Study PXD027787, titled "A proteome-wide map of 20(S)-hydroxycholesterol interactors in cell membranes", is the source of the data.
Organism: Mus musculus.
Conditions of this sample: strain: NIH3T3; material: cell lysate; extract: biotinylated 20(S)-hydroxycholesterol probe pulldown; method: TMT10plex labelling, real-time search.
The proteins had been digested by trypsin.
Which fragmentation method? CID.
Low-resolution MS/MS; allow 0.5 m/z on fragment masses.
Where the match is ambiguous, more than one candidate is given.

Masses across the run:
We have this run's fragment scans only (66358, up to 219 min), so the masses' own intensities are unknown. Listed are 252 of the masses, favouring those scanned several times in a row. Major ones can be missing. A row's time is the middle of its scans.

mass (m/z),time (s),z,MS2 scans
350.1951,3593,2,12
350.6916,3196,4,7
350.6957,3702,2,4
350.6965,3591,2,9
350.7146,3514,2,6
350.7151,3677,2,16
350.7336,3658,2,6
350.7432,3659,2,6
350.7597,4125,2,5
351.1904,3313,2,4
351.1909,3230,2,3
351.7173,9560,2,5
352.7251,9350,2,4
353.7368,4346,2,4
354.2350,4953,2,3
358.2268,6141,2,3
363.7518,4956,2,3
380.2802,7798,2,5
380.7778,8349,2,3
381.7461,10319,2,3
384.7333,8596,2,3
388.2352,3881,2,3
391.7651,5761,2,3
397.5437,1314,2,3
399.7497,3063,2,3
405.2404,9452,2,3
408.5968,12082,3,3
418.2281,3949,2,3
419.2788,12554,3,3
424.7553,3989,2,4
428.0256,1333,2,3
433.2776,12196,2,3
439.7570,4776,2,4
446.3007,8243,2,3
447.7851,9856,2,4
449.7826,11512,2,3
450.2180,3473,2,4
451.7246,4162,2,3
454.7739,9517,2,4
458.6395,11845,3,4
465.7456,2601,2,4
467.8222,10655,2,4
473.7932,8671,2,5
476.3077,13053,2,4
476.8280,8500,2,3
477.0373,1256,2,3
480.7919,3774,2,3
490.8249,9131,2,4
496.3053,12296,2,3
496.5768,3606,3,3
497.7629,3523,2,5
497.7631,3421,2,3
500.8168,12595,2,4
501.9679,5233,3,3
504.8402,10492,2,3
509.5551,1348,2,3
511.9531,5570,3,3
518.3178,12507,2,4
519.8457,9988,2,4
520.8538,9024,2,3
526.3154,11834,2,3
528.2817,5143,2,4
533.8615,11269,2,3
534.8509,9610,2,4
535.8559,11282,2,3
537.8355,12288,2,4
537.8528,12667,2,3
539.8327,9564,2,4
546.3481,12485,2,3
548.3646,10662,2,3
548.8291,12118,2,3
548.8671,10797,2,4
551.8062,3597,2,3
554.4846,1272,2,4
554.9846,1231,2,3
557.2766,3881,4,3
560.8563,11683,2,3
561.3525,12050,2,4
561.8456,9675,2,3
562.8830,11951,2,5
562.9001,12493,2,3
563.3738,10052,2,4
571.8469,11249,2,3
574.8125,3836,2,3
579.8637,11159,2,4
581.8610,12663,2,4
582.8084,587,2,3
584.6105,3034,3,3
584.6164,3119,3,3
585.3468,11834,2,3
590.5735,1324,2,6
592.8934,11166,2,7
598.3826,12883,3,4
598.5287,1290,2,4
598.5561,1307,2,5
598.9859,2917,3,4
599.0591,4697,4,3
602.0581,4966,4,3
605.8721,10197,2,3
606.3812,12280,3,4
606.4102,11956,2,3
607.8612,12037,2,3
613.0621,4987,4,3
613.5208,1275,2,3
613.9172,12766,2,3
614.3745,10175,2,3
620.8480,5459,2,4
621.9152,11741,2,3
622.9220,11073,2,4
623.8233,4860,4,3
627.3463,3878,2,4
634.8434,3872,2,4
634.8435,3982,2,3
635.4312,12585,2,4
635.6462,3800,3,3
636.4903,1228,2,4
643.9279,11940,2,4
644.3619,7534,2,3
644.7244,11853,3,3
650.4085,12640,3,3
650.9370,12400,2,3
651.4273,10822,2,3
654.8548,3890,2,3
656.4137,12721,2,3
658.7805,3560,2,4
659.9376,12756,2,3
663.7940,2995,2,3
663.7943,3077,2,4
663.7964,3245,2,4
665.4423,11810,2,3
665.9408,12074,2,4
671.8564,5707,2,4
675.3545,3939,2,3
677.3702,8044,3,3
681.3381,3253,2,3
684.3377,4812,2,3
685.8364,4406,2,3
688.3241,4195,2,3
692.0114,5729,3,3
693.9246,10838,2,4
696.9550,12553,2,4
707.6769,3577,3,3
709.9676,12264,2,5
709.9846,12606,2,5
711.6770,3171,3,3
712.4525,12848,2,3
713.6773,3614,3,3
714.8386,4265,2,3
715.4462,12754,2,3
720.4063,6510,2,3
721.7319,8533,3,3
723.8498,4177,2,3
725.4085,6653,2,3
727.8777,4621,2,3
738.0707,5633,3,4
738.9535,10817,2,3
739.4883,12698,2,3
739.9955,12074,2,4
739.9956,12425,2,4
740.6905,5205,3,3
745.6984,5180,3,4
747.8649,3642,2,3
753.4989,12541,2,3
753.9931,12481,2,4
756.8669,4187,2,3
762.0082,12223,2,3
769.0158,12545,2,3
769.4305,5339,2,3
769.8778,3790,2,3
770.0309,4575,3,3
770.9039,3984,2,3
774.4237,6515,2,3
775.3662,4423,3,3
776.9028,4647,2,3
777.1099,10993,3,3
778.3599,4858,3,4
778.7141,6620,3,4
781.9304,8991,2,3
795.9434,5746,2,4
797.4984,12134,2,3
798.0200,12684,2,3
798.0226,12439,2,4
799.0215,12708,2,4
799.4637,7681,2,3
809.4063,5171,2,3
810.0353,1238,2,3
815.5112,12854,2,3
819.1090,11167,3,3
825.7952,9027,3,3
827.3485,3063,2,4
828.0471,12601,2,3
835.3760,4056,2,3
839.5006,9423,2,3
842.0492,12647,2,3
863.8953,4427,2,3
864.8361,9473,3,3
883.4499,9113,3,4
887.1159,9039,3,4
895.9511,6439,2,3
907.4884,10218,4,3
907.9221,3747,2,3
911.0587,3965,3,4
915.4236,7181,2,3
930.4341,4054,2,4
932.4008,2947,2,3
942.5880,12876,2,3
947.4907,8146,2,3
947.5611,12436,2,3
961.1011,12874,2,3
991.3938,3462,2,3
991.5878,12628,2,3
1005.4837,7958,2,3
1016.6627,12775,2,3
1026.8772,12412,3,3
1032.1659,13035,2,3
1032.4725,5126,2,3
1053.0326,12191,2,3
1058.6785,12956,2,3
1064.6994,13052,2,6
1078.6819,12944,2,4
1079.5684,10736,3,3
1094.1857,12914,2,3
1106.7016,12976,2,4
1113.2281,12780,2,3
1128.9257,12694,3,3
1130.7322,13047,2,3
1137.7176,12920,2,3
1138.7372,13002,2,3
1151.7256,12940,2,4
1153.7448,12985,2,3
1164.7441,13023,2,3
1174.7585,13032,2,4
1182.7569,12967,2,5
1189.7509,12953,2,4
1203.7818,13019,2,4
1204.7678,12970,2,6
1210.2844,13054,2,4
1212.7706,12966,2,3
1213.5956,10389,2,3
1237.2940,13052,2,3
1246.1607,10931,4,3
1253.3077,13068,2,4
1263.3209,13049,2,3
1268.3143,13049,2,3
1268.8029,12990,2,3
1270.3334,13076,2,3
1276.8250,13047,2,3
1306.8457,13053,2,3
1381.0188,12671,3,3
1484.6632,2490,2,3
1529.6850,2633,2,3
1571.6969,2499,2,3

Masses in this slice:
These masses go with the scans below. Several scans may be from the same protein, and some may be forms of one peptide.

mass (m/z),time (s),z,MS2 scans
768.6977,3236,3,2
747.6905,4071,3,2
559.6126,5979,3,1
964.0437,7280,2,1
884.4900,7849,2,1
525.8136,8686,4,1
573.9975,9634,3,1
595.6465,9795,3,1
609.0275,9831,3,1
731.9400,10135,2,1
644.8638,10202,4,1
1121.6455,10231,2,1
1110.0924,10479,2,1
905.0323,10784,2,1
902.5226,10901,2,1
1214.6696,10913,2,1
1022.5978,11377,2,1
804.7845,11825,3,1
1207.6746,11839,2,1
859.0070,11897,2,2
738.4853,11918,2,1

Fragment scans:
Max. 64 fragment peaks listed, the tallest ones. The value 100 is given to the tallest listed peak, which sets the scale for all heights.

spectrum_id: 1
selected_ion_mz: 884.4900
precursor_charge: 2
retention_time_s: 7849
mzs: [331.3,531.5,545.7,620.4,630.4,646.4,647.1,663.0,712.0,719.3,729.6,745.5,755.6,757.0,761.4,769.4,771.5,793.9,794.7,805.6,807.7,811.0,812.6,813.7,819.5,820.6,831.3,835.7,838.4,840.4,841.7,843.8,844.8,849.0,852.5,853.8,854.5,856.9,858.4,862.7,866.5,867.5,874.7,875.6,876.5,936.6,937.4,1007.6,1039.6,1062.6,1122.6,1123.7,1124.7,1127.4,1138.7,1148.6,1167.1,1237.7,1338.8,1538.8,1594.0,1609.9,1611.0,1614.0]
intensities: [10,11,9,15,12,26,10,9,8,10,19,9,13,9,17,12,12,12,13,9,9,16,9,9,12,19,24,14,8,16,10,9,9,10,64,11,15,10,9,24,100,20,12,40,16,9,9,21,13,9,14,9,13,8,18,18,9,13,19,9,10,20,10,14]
First choice: [+229.1629]-TVTVVYDDSTGLIR (confident)
Source protein: Glutamate receptor ionotropic, kainate 2 (Grik2, P39087)
Explained peaks:
m/z 331.3: b1
m/z 531.5: b3
m/z 630.4: b4
m/z 646.4: y6
m/z 729.6: b5
m/z 761.4: y7
m/z 874.7: b6-H2O
m/z 875.6: precursor-H2O^2
m/z 1007.6: b7
m/z 1039.6: y9
m/z 1122.6: b8
m/z 1123.7: b8 13C
m/z 1138.7: y10
m/z 1237.7: y11
m/z 1338.8: y12
m/z 1594.0: b13

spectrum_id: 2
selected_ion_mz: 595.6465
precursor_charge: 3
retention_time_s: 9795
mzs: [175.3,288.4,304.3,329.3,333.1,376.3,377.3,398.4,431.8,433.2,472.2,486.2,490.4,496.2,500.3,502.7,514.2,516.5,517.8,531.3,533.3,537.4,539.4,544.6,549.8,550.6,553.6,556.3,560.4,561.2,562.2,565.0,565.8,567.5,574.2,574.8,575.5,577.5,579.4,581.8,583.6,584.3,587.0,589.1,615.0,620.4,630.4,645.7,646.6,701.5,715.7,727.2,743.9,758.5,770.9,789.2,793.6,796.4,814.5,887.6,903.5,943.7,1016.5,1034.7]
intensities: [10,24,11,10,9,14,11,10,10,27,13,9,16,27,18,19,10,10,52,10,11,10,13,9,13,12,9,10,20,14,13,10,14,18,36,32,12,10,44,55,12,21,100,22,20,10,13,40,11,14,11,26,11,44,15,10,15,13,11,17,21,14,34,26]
First choice: [+229.1629]-DM[+15.9949]GLSLQWLYSAR (probable)
Source protein: Transferrin receptor protein 1 (Tfrc, Q62351)
Explained peaks:
m/z 175.3: y1
m/z 333.1: y3
m/z 398.4: y6^2
m/z 431.8: b6^2
m/z 496.2: y4
m/z 531.3: b3-H2O
m/z 589.1: b8^2
m/z 645.7: b9^2

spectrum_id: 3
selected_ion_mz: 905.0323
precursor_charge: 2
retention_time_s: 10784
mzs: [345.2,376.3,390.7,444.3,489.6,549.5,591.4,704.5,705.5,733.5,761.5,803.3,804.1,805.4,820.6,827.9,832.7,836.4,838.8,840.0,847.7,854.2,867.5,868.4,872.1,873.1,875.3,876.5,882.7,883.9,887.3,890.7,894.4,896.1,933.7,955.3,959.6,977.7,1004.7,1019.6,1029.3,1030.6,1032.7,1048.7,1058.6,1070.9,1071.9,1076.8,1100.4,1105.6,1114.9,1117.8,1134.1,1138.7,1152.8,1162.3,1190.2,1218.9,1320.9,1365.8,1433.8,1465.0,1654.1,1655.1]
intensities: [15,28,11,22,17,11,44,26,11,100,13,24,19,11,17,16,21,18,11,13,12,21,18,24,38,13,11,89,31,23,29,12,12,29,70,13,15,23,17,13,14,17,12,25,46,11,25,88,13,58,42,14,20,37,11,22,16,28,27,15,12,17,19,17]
First choice: [+229.1629]-DVFLGDTVPFIK[+229.1629] (confident)
Source protein: PDZ domain-containing protein 8 (Pdzd8, B9EJ80)
Explained peaks:
m/z 345.2: b1
m/z 376.3: y1
m/z 444.3: b2
m/z 489.6: y2
m/z 591.4: b3
m/z 704.5: b4
m/z 705.5: b4 13C
m/z 733.5: y4
m/z 761.5: b5
m/z 832.7: y5
m/z 876.5: b6
m/z 896.1: precursor-H2O^2
m/z 933.7: y6
m/z 959.6: b7-H2O
m/z 977.7: b7
m/z 1030.6: y7-H2O
m/z 1048.7: y7
m/z 1058.6: b8-H2O
m/z 1076.8: b8
m/z 1105.6: y8
m/z 1218.9: y9
m/z 1320.9: b10
m/z 1365.8: y10
m/z 1433.8: b11
m/z 1465.0: y11

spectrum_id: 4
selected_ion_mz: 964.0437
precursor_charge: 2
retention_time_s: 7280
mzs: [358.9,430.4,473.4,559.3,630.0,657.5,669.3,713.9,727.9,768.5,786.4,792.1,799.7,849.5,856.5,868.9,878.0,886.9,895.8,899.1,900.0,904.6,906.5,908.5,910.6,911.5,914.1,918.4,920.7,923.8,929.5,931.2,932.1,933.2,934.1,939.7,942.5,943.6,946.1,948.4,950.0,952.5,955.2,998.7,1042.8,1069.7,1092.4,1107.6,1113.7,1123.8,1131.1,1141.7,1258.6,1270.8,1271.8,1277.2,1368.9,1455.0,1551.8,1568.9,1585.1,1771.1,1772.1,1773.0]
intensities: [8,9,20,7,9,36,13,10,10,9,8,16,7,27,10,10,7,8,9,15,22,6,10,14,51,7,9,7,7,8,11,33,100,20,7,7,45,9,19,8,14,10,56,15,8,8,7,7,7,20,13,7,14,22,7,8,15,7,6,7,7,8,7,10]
First choice: [+229.1629]-LSEPGTDLVEPSPK[+229.1629] (confident)
Source protein: PDZ domain-containing protein 8 (Pdzd8, B9EJ80)
Explained peaks:
m/z 430.4: b2
m/z 473.4: y2
m/z 559.3: b3
m/z 657.5: y4
m/z 768.5: y5-H2O
m/z 929.5: b7
m/z 955.2: precursor-H2O^2
m/z 998.7: y7
m/z 1042.8: b8
m/z 1123.8: b9-H2O
m/z 1141.7: b9
m/z 1270.8: b10
m/z 1368.9: y11
m/z 1455.0: b12
m/z 1551.8: b13
m/z 1585.1: y13

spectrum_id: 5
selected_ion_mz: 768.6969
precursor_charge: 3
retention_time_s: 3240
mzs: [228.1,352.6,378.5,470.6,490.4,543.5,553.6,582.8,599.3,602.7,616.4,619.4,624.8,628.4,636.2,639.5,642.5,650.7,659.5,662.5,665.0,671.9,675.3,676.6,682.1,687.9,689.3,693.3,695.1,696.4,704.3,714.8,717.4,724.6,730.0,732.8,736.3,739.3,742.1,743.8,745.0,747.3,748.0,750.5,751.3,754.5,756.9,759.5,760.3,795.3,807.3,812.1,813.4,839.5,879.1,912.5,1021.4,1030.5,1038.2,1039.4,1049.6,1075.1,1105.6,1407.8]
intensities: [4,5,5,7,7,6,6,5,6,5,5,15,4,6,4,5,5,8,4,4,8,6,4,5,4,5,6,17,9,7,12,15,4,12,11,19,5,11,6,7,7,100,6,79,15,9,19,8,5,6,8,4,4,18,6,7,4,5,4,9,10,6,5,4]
First choice: [+229.1629]-M[+15.9949]QAQPPGYHHVADREDHA (probable)
Source protein: Lysosomal acid phosphatase (Acp2, P24638)
Explained peaks:
m/z 619.4: b9-H2O^2
m/z 628.4: b9^2
m/z 675.3: y11^2
m/z 693.3: b16^3
m/z 695.1: y12-H2O^2 or y12-NH3^2
m/z 704.3: b4
m/z 739.3: b17^3
m/z 795.3: y7-H2O
m/z 813.4: y7
m/z 839.5: b13^2
m/z 912.5: y8
m/z 1039.4: b16^2
m/z 1049.6: y9

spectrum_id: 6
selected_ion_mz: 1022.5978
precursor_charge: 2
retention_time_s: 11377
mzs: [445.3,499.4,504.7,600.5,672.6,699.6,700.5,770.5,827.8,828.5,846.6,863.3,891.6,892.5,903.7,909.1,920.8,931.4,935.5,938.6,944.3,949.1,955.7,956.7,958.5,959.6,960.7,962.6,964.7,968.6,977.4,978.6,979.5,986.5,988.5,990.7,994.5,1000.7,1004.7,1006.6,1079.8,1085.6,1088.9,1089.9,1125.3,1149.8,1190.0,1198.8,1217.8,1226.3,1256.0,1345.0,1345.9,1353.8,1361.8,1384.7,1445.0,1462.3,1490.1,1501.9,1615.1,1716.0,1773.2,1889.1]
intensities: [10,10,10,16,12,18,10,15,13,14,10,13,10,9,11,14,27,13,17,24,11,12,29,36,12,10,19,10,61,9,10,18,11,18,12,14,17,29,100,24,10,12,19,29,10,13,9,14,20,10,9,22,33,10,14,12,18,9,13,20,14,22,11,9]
First choice: [+229.1629]-VTLGVFIEQ[+0.9840]PTPFLPR (likely)
Source protein: Procollagen-lysine,2-oxoglutarate 5-dioxygenase 2 (Plod2, Q9R0B9), if the peptide is right
Explained peaks:
m/z 600.5: b4
m/z 699.6: b5
m/z 700.5: b5 13C
m/z 846.6: b6
m/z 956.7: y8
m/z 1085.6: y9
m/z 1088.9: b8
m/z 1198.8: y10
m/z 1217.8: b9
m/z 1345.9: y11
m/z 1445.0: y12
m/z 1501.9: y13
m/z 1615.1: y14
m/z 1716.0: y15
m/z 1773.2: b14

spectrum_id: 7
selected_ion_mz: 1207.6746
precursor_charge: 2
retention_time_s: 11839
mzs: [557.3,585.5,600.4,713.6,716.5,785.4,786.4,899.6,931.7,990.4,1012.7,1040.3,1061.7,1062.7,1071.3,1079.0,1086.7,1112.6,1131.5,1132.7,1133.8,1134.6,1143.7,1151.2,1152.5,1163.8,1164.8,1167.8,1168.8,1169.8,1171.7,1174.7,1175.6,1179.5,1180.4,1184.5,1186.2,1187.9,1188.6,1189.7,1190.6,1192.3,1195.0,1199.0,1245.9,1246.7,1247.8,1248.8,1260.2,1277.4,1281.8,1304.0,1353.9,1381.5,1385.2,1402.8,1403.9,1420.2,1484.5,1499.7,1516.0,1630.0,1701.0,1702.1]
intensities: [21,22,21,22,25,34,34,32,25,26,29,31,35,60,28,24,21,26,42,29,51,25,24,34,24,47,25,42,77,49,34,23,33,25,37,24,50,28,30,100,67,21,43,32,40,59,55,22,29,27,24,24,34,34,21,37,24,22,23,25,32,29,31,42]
First choice: [+229.1629]-VANAQSFN[+0.9840]AIGVLIYMDK[+229.1629] picked at isotope +1 (possible); else [+229.1629]-VANAQSFNAIGVLIYMDK[+229.1629] picked at isotope +2 (unlikely)
A deamidated peptide is hard to tell from a heavier isotope of the unmodified one.
Source protein: Transferrin receptor protein 1 (Tfrc, Q62351), if the peptide is right
Explained peaks (top candidate):
m/z 585.5: b4
m/z 713.6: b5
m/z 785.4: y4
m/z 1062.7: b8
m/z 1133.8: b9
m/z 1134.6: b9 13C
m/z 1167.8: y8
m/z 1246.7: b10
m/z 1247.8: b10 13C
m/z 1304.0: b11
m/z 1402.8: b12
m/z 1403.9: b12 13C
m/z 1516.0: b13
m/z 1701.0: y13

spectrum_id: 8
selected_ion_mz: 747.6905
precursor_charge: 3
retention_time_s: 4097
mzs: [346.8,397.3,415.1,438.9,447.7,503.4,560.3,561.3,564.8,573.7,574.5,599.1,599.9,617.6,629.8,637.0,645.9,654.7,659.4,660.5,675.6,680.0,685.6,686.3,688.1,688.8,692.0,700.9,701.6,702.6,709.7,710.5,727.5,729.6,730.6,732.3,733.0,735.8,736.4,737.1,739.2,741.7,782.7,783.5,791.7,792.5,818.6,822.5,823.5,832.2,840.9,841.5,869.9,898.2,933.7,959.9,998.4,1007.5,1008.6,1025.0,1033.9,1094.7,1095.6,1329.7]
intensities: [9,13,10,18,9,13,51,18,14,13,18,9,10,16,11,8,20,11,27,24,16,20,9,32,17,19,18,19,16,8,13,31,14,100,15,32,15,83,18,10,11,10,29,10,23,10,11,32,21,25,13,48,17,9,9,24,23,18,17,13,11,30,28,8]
First choice: [+229.1629]-M[+15.9949]ESSVDEQLQTAADDSLR picked at isotope +1 (possible)
Source protein: Centrosome-associated protein 350 (Cep350, E9Q309), if the peptide is right
Explained peaks:
m/z 741.7: precursor-H2O^3
m/z 818.6: b13^2
m/z 933.7: b15^2

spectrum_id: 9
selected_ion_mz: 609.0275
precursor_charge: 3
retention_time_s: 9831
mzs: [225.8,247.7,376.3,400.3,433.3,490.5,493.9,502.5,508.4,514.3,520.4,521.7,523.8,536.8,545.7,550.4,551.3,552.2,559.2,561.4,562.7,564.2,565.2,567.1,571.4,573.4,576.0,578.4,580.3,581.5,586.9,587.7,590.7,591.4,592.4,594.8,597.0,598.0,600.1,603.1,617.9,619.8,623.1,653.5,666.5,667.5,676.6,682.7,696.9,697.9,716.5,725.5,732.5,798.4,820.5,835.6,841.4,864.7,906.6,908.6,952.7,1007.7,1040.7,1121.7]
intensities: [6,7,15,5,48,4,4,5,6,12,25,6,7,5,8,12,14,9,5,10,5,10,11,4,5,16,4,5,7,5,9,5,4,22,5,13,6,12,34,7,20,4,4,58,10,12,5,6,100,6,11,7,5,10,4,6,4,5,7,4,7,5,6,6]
First choice: [+229.1629]-M[+15.9949]FLVGLTGGIASGK[+229.1629] (confident)
Source protein: Dephospho-CoA kinase domain-containing protein (Dcakd, Q8BHC4)
Explained peaks:
m/z 376.3: y1
m/z 433.3: y2
m/z 520.4: y3
m/z 561.4: b9^2
m/z 573.4: y4-H2O
m/z 591.4: y4
m/z 592.4: y4 13C
m/z 594.8: y11^2
m/z 617.9: b10^2
m/z 653.5: b11^2
m/z 696.9: b12^2
m/z 906.6: b6
m/z 1007.7: b7
m/z 1121.7: b9

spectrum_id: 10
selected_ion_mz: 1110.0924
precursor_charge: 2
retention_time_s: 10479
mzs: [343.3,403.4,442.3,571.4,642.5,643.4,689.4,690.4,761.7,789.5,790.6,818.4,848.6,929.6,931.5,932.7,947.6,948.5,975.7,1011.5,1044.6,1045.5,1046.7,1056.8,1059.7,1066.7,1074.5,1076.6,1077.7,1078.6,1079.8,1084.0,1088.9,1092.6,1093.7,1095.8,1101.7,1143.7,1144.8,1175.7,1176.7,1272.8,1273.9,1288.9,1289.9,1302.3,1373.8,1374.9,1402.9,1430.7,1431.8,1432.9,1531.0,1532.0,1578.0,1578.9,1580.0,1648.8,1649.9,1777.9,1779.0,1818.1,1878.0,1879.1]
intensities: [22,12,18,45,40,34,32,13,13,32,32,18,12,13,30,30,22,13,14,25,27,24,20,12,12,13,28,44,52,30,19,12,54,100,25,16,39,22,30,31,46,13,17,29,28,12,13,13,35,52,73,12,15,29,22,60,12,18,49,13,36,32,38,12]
First choice: [+229.1629]-IVEAFGTEVLLENGDIDR (confident)
Source protein: Dephospho-CoA kinase domain-containing protein (Dcakd, Q8BHC4)
Explained peaks:
m/z 343.3: b1
m/z 403.4: y3
m/z 442.3: b2
m/z 571.4: b3
m/z 642.5: b4
m/z 689.4: y6
m/z 690.4: y6 13C
m/z 789.5: b5
m/z 818.4: y7
m/z 929.6: b7-H2O
m/z 931.5: y8
m/z 947.6: b7
m/z 948.5: b7 13C
m/z 1044.6: y9
m/z 1076.6: b8
m/z 1143.7: y10
m/z 1175.7: b9
m/z 1272.8: y11
m/z 1288.9: b10
m/z 1289.9: b10 13C
m/z 1373.8: y12
m/z 1374.9: y12 13C
m/z 1430.7: y13
m/z 1531.0: b12
m/z 1578.0: y14
m/z 1648.8: y15
m/z 1777.9: y16

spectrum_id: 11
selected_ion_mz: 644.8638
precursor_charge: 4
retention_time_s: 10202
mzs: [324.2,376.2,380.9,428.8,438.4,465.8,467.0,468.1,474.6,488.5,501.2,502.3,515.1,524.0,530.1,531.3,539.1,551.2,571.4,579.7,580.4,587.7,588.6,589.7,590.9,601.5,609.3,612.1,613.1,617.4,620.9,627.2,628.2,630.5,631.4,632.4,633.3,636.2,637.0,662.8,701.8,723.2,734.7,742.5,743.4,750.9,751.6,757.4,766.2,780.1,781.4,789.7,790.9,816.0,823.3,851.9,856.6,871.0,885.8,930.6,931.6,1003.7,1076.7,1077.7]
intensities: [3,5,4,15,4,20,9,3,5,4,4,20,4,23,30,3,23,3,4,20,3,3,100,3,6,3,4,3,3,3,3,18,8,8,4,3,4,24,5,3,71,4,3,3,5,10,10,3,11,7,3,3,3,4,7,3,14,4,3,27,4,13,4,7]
First choice: [+229.1629]-IVEAFGTEVLLENGDIDRK[+229.1629] (confident)
Source protein: Dephospho-CoA kinase domain-containing protein (Dcakd, Q8BHC4)
Explained peaks:
m/z 376.2: y1
m/z 524.0: y7^2
m/z 539.1: b8^2
m/z 571.4: b3
m/z 588.6: b9^2
m/z 701.8: b11^2 or y10^2
m/z 750.9: y11^2
m/z 766.2: b12^2
m/z 1003.7: y16^2
m/z 1076.7: b8

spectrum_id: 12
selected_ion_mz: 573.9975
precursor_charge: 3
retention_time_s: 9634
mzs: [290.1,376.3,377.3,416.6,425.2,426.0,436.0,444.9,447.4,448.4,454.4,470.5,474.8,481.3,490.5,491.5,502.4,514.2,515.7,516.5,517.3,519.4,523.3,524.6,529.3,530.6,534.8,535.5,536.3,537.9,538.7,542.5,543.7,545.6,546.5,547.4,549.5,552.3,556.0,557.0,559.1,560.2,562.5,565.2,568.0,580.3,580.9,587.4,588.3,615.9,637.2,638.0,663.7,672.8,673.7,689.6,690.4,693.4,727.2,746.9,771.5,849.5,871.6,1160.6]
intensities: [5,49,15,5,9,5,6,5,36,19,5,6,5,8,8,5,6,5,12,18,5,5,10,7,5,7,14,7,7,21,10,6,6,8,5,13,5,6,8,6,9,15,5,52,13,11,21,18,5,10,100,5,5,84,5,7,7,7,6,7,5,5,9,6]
First choice: [+229.1629]-AEIDLVC[+57.0215]ELAK[+229.1629] picked at isotope +1 (probable); else [+229.1629]-DTLLQAC[+57.0215]EAIK[+229.1629] (unlikely)
The evidence is split between these peptides.
Source protein: Monofunctional C1-tetrahydrofolate synthase, mitochondrial (Mthfd1l, Q3V3R1)
Explained peaks (top candidate):
m/z 376.3: y1
m/z 377.3: y1 13C
m/z 425.2: y5^2
m/z 436.0: b6^2
m/z 447.4: y2
m/z 474.8: y6^2
m/z 515.7: b7^2
m/z 542.5: y3-H2O
m/z 560.2: y3
m/z 568.0: precursor-H2O^3
m/z 637.2: b9^2
m/z 672.8: b10^2
m/z 689.6: y4
m/z 771.5: b5
m/z 849.5: y5

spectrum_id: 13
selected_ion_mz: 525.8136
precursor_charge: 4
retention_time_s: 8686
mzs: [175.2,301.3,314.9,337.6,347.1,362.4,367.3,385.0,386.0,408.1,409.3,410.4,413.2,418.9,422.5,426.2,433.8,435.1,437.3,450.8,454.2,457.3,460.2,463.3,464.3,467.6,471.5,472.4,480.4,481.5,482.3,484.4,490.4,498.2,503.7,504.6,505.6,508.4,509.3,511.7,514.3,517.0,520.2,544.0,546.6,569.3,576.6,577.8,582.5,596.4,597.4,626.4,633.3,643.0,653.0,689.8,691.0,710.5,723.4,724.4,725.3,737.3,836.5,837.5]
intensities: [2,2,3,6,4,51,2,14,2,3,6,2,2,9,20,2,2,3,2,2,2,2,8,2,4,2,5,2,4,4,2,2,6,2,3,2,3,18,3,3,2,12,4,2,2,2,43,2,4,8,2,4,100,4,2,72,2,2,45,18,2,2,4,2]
First choice: [+229.1629]-K[+229.1629]APWPLILPGC[+57.0215]PHR (confident)
Source protein: Lysosomal acid phosphatase (Acp2, P24638)
Explained peaks:
m/z 362.4: y6^2
m/z 409.3: y3
m/z 410.4: y3 13C
m/z 418.9: y7^2
m/z 569.3: y4
m/z 576.6: b6^2
m/z 626.4: y5
m/z 633.3: b7^2
m/z 689.8: b8^2
m/z 723.4: y6
m/z 724.4: y6 13C
m/z 836.5: y7
m/z 837.5: y7 13C

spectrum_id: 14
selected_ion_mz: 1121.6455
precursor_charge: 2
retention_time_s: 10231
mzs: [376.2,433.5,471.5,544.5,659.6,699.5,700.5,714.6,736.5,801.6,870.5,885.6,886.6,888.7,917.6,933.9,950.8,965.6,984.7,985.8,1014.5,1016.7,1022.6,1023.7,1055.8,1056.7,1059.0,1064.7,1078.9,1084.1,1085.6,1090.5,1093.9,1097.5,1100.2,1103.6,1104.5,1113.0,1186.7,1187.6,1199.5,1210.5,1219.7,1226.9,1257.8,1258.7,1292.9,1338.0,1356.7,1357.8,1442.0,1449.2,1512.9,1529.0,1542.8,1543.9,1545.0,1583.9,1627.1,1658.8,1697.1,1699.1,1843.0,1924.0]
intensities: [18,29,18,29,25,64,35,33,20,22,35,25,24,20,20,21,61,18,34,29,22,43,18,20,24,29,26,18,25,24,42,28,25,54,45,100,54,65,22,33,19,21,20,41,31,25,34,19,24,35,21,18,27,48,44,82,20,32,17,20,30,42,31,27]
First choice: [+229.1629]-NTVGLSSQLYGYALLGK[+229.1629] (confident)
Source protein: Small ribosomal subunit protein mS27 (Mrps27, Q8BK72)
Explained peaks:
m/z 433.5: y2
m/z 544.5: b3
m/z 659.6: y4
m/z 714.6: b5
m/z 801.6: b6
m/z 888.7: b7
m/z 950.8: y7
m/z 1016.7: b8
m/z 1113.0: precursor-H2O^2
m/z 1226.9: y9
m/z 1292.9: b10
m/z 1338.0: y10-NH3
m/z 1442.0: y11
m/z 1512.9: b12
m/z 1529.0: y12
m/z 1583.9: b13
m/z 1697.1: b14
m/z 1699.1: y14

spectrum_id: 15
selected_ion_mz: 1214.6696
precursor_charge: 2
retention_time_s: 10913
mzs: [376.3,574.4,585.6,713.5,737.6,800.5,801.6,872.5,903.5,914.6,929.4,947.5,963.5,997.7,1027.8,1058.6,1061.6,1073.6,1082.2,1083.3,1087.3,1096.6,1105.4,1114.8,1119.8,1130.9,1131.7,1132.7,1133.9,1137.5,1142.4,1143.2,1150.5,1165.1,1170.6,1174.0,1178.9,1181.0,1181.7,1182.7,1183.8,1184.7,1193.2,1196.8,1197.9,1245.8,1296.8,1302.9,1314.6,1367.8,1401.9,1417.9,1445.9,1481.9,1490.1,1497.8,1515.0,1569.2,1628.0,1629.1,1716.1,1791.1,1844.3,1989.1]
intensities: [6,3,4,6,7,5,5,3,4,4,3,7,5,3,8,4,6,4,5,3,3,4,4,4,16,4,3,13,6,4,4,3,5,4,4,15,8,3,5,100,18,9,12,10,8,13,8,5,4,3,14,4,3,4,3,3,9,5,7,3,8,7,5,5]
First choice: [+229.1629]-VANAQSFNAIGVLIYM[+15.9949]DK[+229.1629] (confident)
Source protein: Transferrin receptor protein 1 (Tfrc, Q62351)
Explained peaks:
m/z 376.3: y1
m/z 713.5: b5
m/z 800.5: b6
m/z 801.6: y4
m/z 914.6: y5
m/z 947.5: b7
m/z 1027.8: y6
m/z 1061.6: b8
m/z 1114.8: b9-H2O
m/z 1132.7: b9
m/z 1133.9: b9 13C
m/z 1183.8: y8
m/z 1184.7: y8 13C
m/z 1245.8: b10
m/z 1296.8: y9
m/z 1302.9: b11
m/z 1367.8: y10
m/z 1401.9: b12
m/z 1481.9: y11
m/z 1515.0: b13
m/z 1628.0: b14
m/z 1716.1: y13
m/z 1791.1: b15

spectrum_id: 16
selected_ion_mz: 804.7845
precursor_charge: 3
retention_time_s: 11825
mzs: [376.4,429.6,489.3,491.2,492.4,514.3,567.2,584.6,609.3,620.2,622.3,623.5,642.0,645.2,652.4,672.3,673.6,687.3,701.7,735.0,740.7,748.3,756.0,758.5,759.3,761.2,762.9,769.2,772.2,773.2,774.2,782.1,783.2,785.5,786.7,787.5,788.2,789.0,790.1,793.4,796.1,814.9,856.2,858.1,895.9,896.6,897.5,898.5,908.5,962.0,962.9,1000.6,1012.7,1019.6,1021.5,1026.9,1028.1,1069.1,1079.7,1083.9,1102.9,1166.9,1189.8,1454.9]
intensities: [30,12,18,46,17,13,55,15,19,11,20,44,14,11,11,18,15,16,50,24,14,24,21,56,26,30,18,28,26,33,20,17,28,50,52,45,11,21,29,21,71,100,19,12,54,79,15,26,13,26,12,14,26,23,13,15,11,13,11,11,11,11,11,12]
Against scan 15, the neutral mass is about 15.99 Da lighter. The peaks in common include scan 15's y1. Shifted by that mass: that scan's y4 to 785.5, y5 to 898.5.
First choice: [+229.1629]-VANAQSFNAIGVLIYMDK[+229.1629] (probable)
Source protein: Transferrin receptor protein 1 (Tfrc, Q62351)
Explained peaks:
m/z 376.4: y1
m/z 491.2: y2
m/z 514.3: b3
m/z 567.2: b9^2
m/z 584.6: y8^2
m/z 622.3: y3
m/z 623.5: b10^2
m/z 701.7: b12^2
m/z 785.5: y4
m/z 814.9: b14^2
m/z 895.9: b15^2
m/z 898.5: y5
m/z 962.0: b16^2

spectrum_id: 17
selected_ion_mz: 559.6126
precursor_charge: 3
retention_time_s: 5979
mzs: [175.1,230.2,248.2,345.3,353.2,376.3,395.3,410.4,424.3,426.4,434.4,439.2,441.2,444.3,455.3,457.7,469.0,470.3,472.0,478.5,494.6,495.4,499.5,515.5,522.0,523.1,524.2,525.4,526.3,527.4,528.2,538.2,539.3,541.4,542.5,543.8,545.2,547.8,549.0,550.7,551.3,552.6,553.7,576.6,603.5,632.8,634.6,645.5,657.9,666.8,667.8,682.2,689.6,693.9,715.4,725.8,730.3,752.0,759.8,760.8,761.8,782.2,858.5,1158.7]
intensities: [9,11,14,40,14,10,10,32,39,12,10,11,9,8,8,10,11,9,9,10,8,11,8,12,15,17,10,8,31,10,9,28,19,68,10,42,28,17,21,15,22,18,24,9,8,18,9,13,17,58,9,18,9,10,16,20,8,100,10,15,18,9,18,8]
First choice: [+229.1629]-DPTWEERFPDR (probable)
Source protein: All-trans-retinol 13,14-reductase (Retsat, Q64FW2)
Explained peaks:
m/z 175.1: y1
m/z 345.3: b1
m/z 410.4: y6^2
m/z 424.3: b2-H2O
m/z 494.6: b6^2
m/z 553.7: precursor-H2O^3
m/z 666.8: y10^2
m/z 752.0: b10^2
m/z 858.5: b5

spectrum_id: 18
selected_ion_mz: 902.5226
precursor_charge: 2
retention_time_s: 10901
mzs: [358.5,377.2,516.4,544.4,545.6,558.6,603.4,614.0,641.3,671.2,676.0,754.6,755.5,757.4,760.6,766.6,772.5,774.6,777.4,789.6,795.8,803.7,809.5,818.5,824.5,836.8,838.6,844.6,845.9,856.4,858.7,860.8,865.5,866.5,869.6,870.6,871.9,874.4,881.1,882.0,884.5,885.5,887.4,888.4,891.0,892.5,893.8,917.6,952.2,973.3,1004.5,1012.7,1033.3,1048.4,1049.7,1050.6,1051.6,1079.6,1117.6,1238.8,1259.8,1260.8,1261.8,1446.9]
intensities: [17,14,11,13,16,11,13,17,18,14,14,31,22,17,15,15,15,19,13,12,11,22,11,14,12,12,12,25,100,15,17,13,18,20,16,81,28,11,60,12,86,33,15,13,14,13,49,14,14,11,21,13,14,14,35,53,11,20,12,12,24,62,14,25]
First choice: no confident match

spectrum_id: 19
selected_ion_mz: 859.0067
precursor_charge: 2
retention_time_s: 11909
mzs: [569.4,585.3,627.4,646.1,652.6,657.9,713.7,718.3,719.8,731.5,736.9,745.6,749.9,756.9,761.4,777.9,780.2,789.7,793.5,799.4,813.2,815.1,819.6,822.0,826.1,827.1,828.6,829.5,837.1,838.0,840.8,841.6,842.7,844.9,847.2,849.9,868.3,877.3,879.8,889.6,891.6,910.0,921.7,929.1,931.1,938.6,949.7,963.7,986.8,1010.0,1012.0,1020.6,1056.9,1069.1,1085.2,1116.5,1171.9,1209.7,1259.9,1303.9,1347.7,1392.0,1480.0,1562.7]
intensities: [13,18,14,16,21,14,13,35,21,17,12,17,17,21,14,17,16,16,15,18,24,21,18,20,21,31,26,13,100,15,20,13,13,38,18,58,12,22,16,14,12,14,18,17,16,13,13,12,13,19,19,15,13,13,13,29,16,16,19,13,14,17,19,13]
First choice: no peptide assigned

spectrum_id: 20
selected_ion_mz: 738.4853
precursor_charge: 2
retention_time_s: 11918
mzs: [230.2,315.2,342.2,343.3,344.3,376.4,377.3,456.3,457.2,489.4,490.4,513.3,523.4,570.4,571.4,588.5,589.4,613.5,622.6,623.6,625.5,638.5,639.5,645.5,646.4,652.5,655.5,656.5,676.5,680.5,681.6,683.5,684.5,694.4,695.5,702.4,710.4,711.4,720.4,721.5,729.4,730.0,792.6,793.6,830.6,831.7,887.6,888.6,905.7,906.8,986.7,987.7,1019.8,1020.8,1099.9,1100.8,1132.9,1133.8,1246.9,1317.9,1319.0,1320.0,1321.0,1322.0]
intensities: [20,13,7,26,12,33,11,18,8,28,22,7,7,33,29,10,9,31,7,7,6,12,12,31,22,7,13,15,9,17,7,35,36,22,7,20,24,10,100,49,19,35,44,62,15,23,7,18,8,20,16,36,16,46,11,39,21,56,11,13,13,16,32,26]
First choice: [+229.1629]-ILN[+0.9840]IFGVIK[+229.1629] (probable)
Source protein: Transferrin receptor protein 1 (Tfrc, Q62351)
Explained peaks:
m/z 343.3: b1
m/z 376.4: y1
m/z 377.3: y1 13C
m/z 456.3: b2
m/z 489.4: y2
m/z 570.4: y3-H2O
m/z 588.5: y3
m/z 645.5: y4
m/z 684.5: b4
m/z 729.4: precursor-H2O^2
m/z 792.6: y5
m/z 831.7: b5
m/z 887.6: y6-H2O
m/z 888.6: b6
m/z 905.7: y6
m/z 987.7: b7
m/z 1020.8: y7
m/z 1100.8: b8
m/z 1133.8: y8

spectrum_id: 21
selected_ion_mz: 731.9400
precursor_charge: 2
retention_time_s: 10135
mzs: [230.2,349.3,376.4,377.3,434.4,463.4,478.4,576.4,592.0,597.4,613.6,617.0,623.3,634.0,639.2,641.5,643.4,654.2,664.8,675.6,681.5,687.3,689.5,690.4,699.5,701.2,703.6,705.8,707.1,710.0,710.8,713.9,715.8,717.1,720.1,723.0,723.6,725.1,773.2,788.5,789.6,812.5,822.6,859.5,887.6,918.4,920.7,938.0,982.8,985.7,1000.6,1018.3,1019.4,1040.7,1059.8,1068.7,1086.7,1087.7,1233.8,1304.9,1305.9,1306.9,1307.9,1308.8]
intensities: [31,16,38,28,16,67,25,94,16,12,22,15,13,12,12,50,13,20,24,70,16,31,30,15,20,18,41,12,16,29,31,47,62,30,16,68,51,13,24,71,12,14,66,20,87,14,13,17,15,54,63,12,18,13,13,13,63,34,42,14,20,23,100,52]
First choice: [+229.1629]-FTYFVLSK[+229.1629] (confident)
Source protein: Transmembrane 7 superfamily member 3 (Tm7sf3, Q9CRG1)
Explained peaks:
m/z 349.3: a1
m/z 376.4: y1
m/z 377.3: b1
m/z 463.4: y2
m/z 478.4: b2
m/z 576.4: y3
m/z 613.6: a3
m/z 623.3: b3-H2O
m/z 641.5: b3
m/z 675.6: y4
m/z 723.0: precursor-H2O^2
m/z 788.5: b4
m/z 789.6: b4 13C
m/z 822.6: y5
m/z 859.5: a5
m/z 887.6: b5
m/z 985.7: y6
m/z 1000.6: b6
m/z 1068.7: y7-H2O
m/z 1086.7: y7

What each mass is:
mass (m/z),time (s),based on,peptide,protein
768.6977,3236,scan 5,[+229.1629]-M[+15.9949]QAQPPGYHHVADREDHA,Acp2
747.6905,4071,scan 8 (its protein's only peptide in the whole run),[+229.1629]-M[+15.9949]ESSVDEQLQTAADDSLR picked at isotope +1 (uncertain),"Cep350, if the peptide is right (rests on one peptide)"
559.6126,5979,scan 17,[+229.1629]-DPTWEERFPDR,Retsat
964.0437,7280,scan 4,[+229.1629]-LSEPGTDLVEPSPK[+229.1629],Pdzd8
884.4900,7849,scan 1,[+229.1629]-TVTVVYDDSTGLIR,Grik2
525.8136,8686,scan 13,[+229.1629]-K[+229.1629]APWPLILPGC[+57.0215]PHR,Acp2
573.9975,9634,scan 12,[+229.1629]-AEIDLVC[+57.0215]ELAK[+229.1629] picked at isotope +1,Mthfd1l
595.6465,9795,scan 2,[+229.1629]-DM[+15.9949]GLSLQWLYSAR,Tfrc
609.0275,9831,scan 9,[+229.1629]-M[+15.9949]FLVGLTGGIASGK[+229.1629],Dcakd
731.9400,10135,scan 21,[+229.1629]-FTYFVLSK[+229.1629],Tm7sf3
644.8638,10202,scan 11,[+229.1629]-IVEAFGTEVLLENGDIDRK[+229.1629],Dcakd
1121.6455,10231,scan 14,[+229.1629]-NTVGLSSQLYGYALLGK[+229.1629],Mrps27
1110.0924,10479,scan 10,[+229.1629]-IVEAFGTEVLLENGDIDR,Dcakd
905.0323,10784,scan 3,[+229.1629]-DVFLGDTVPFIK[+229.1629],Pdzd8
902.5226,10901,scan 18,unassigned,-
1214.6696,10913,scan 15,[+229.1629]-VANAQSFNAIGVLIYM[+15.9949]DK[+229.1629],Tfrc
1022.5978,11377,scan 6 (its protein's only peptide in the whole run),[+229.1629]-VTLGVFIEQ[+0.9840]PTPFLPR (uncertain),"Plod2, if the peptide is right (rests on one peptide)"
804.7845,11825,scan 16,[+229.1629]-VANAQSFNAIGVLIYMDK[+229.1629],Tfrc
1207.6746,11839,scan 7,[+229.1629]-VANAQSFN[+0.9840]AIGVLIYMDK[+229.1629] picked at isotope +1 (only a guess),"Tfrc, if the peptide is right"
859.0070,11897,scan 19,unassigned,-
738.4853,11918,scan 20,[+229.1629]-ILN[+0.9840]IFGVIK[+229.1629],Tfrc

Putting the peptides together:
- Scans 2, 15, 16 and 20: 3 peptides of Transferrin receptor protein 1 (Tfrc, Q62351). These scans cover residues 270-287, 388-396 and 637-649 of its 763 residues. Scan 7 may belong here too.
- Scans 3 and 4: 2 peptides of PDZ domain-containing protein 8 (Pdzd8, B9EJ80). These scans cover residues 146-157 and 949-962 of its 1147 residues.
- Scans 5 and 13: 2 peptides of Lysosomal acid phosphatase (Acp2, P24638). These scans cover residues 335-348 and 406-423 of its 423 residues.
- Scans 9, 10 and 11: 3 peptides of Dephospho-CoA kinase domain-containing protein (Dcakd, Q8BHC4). These scans cover residues 1-14 and 49-67 of its 231 residues.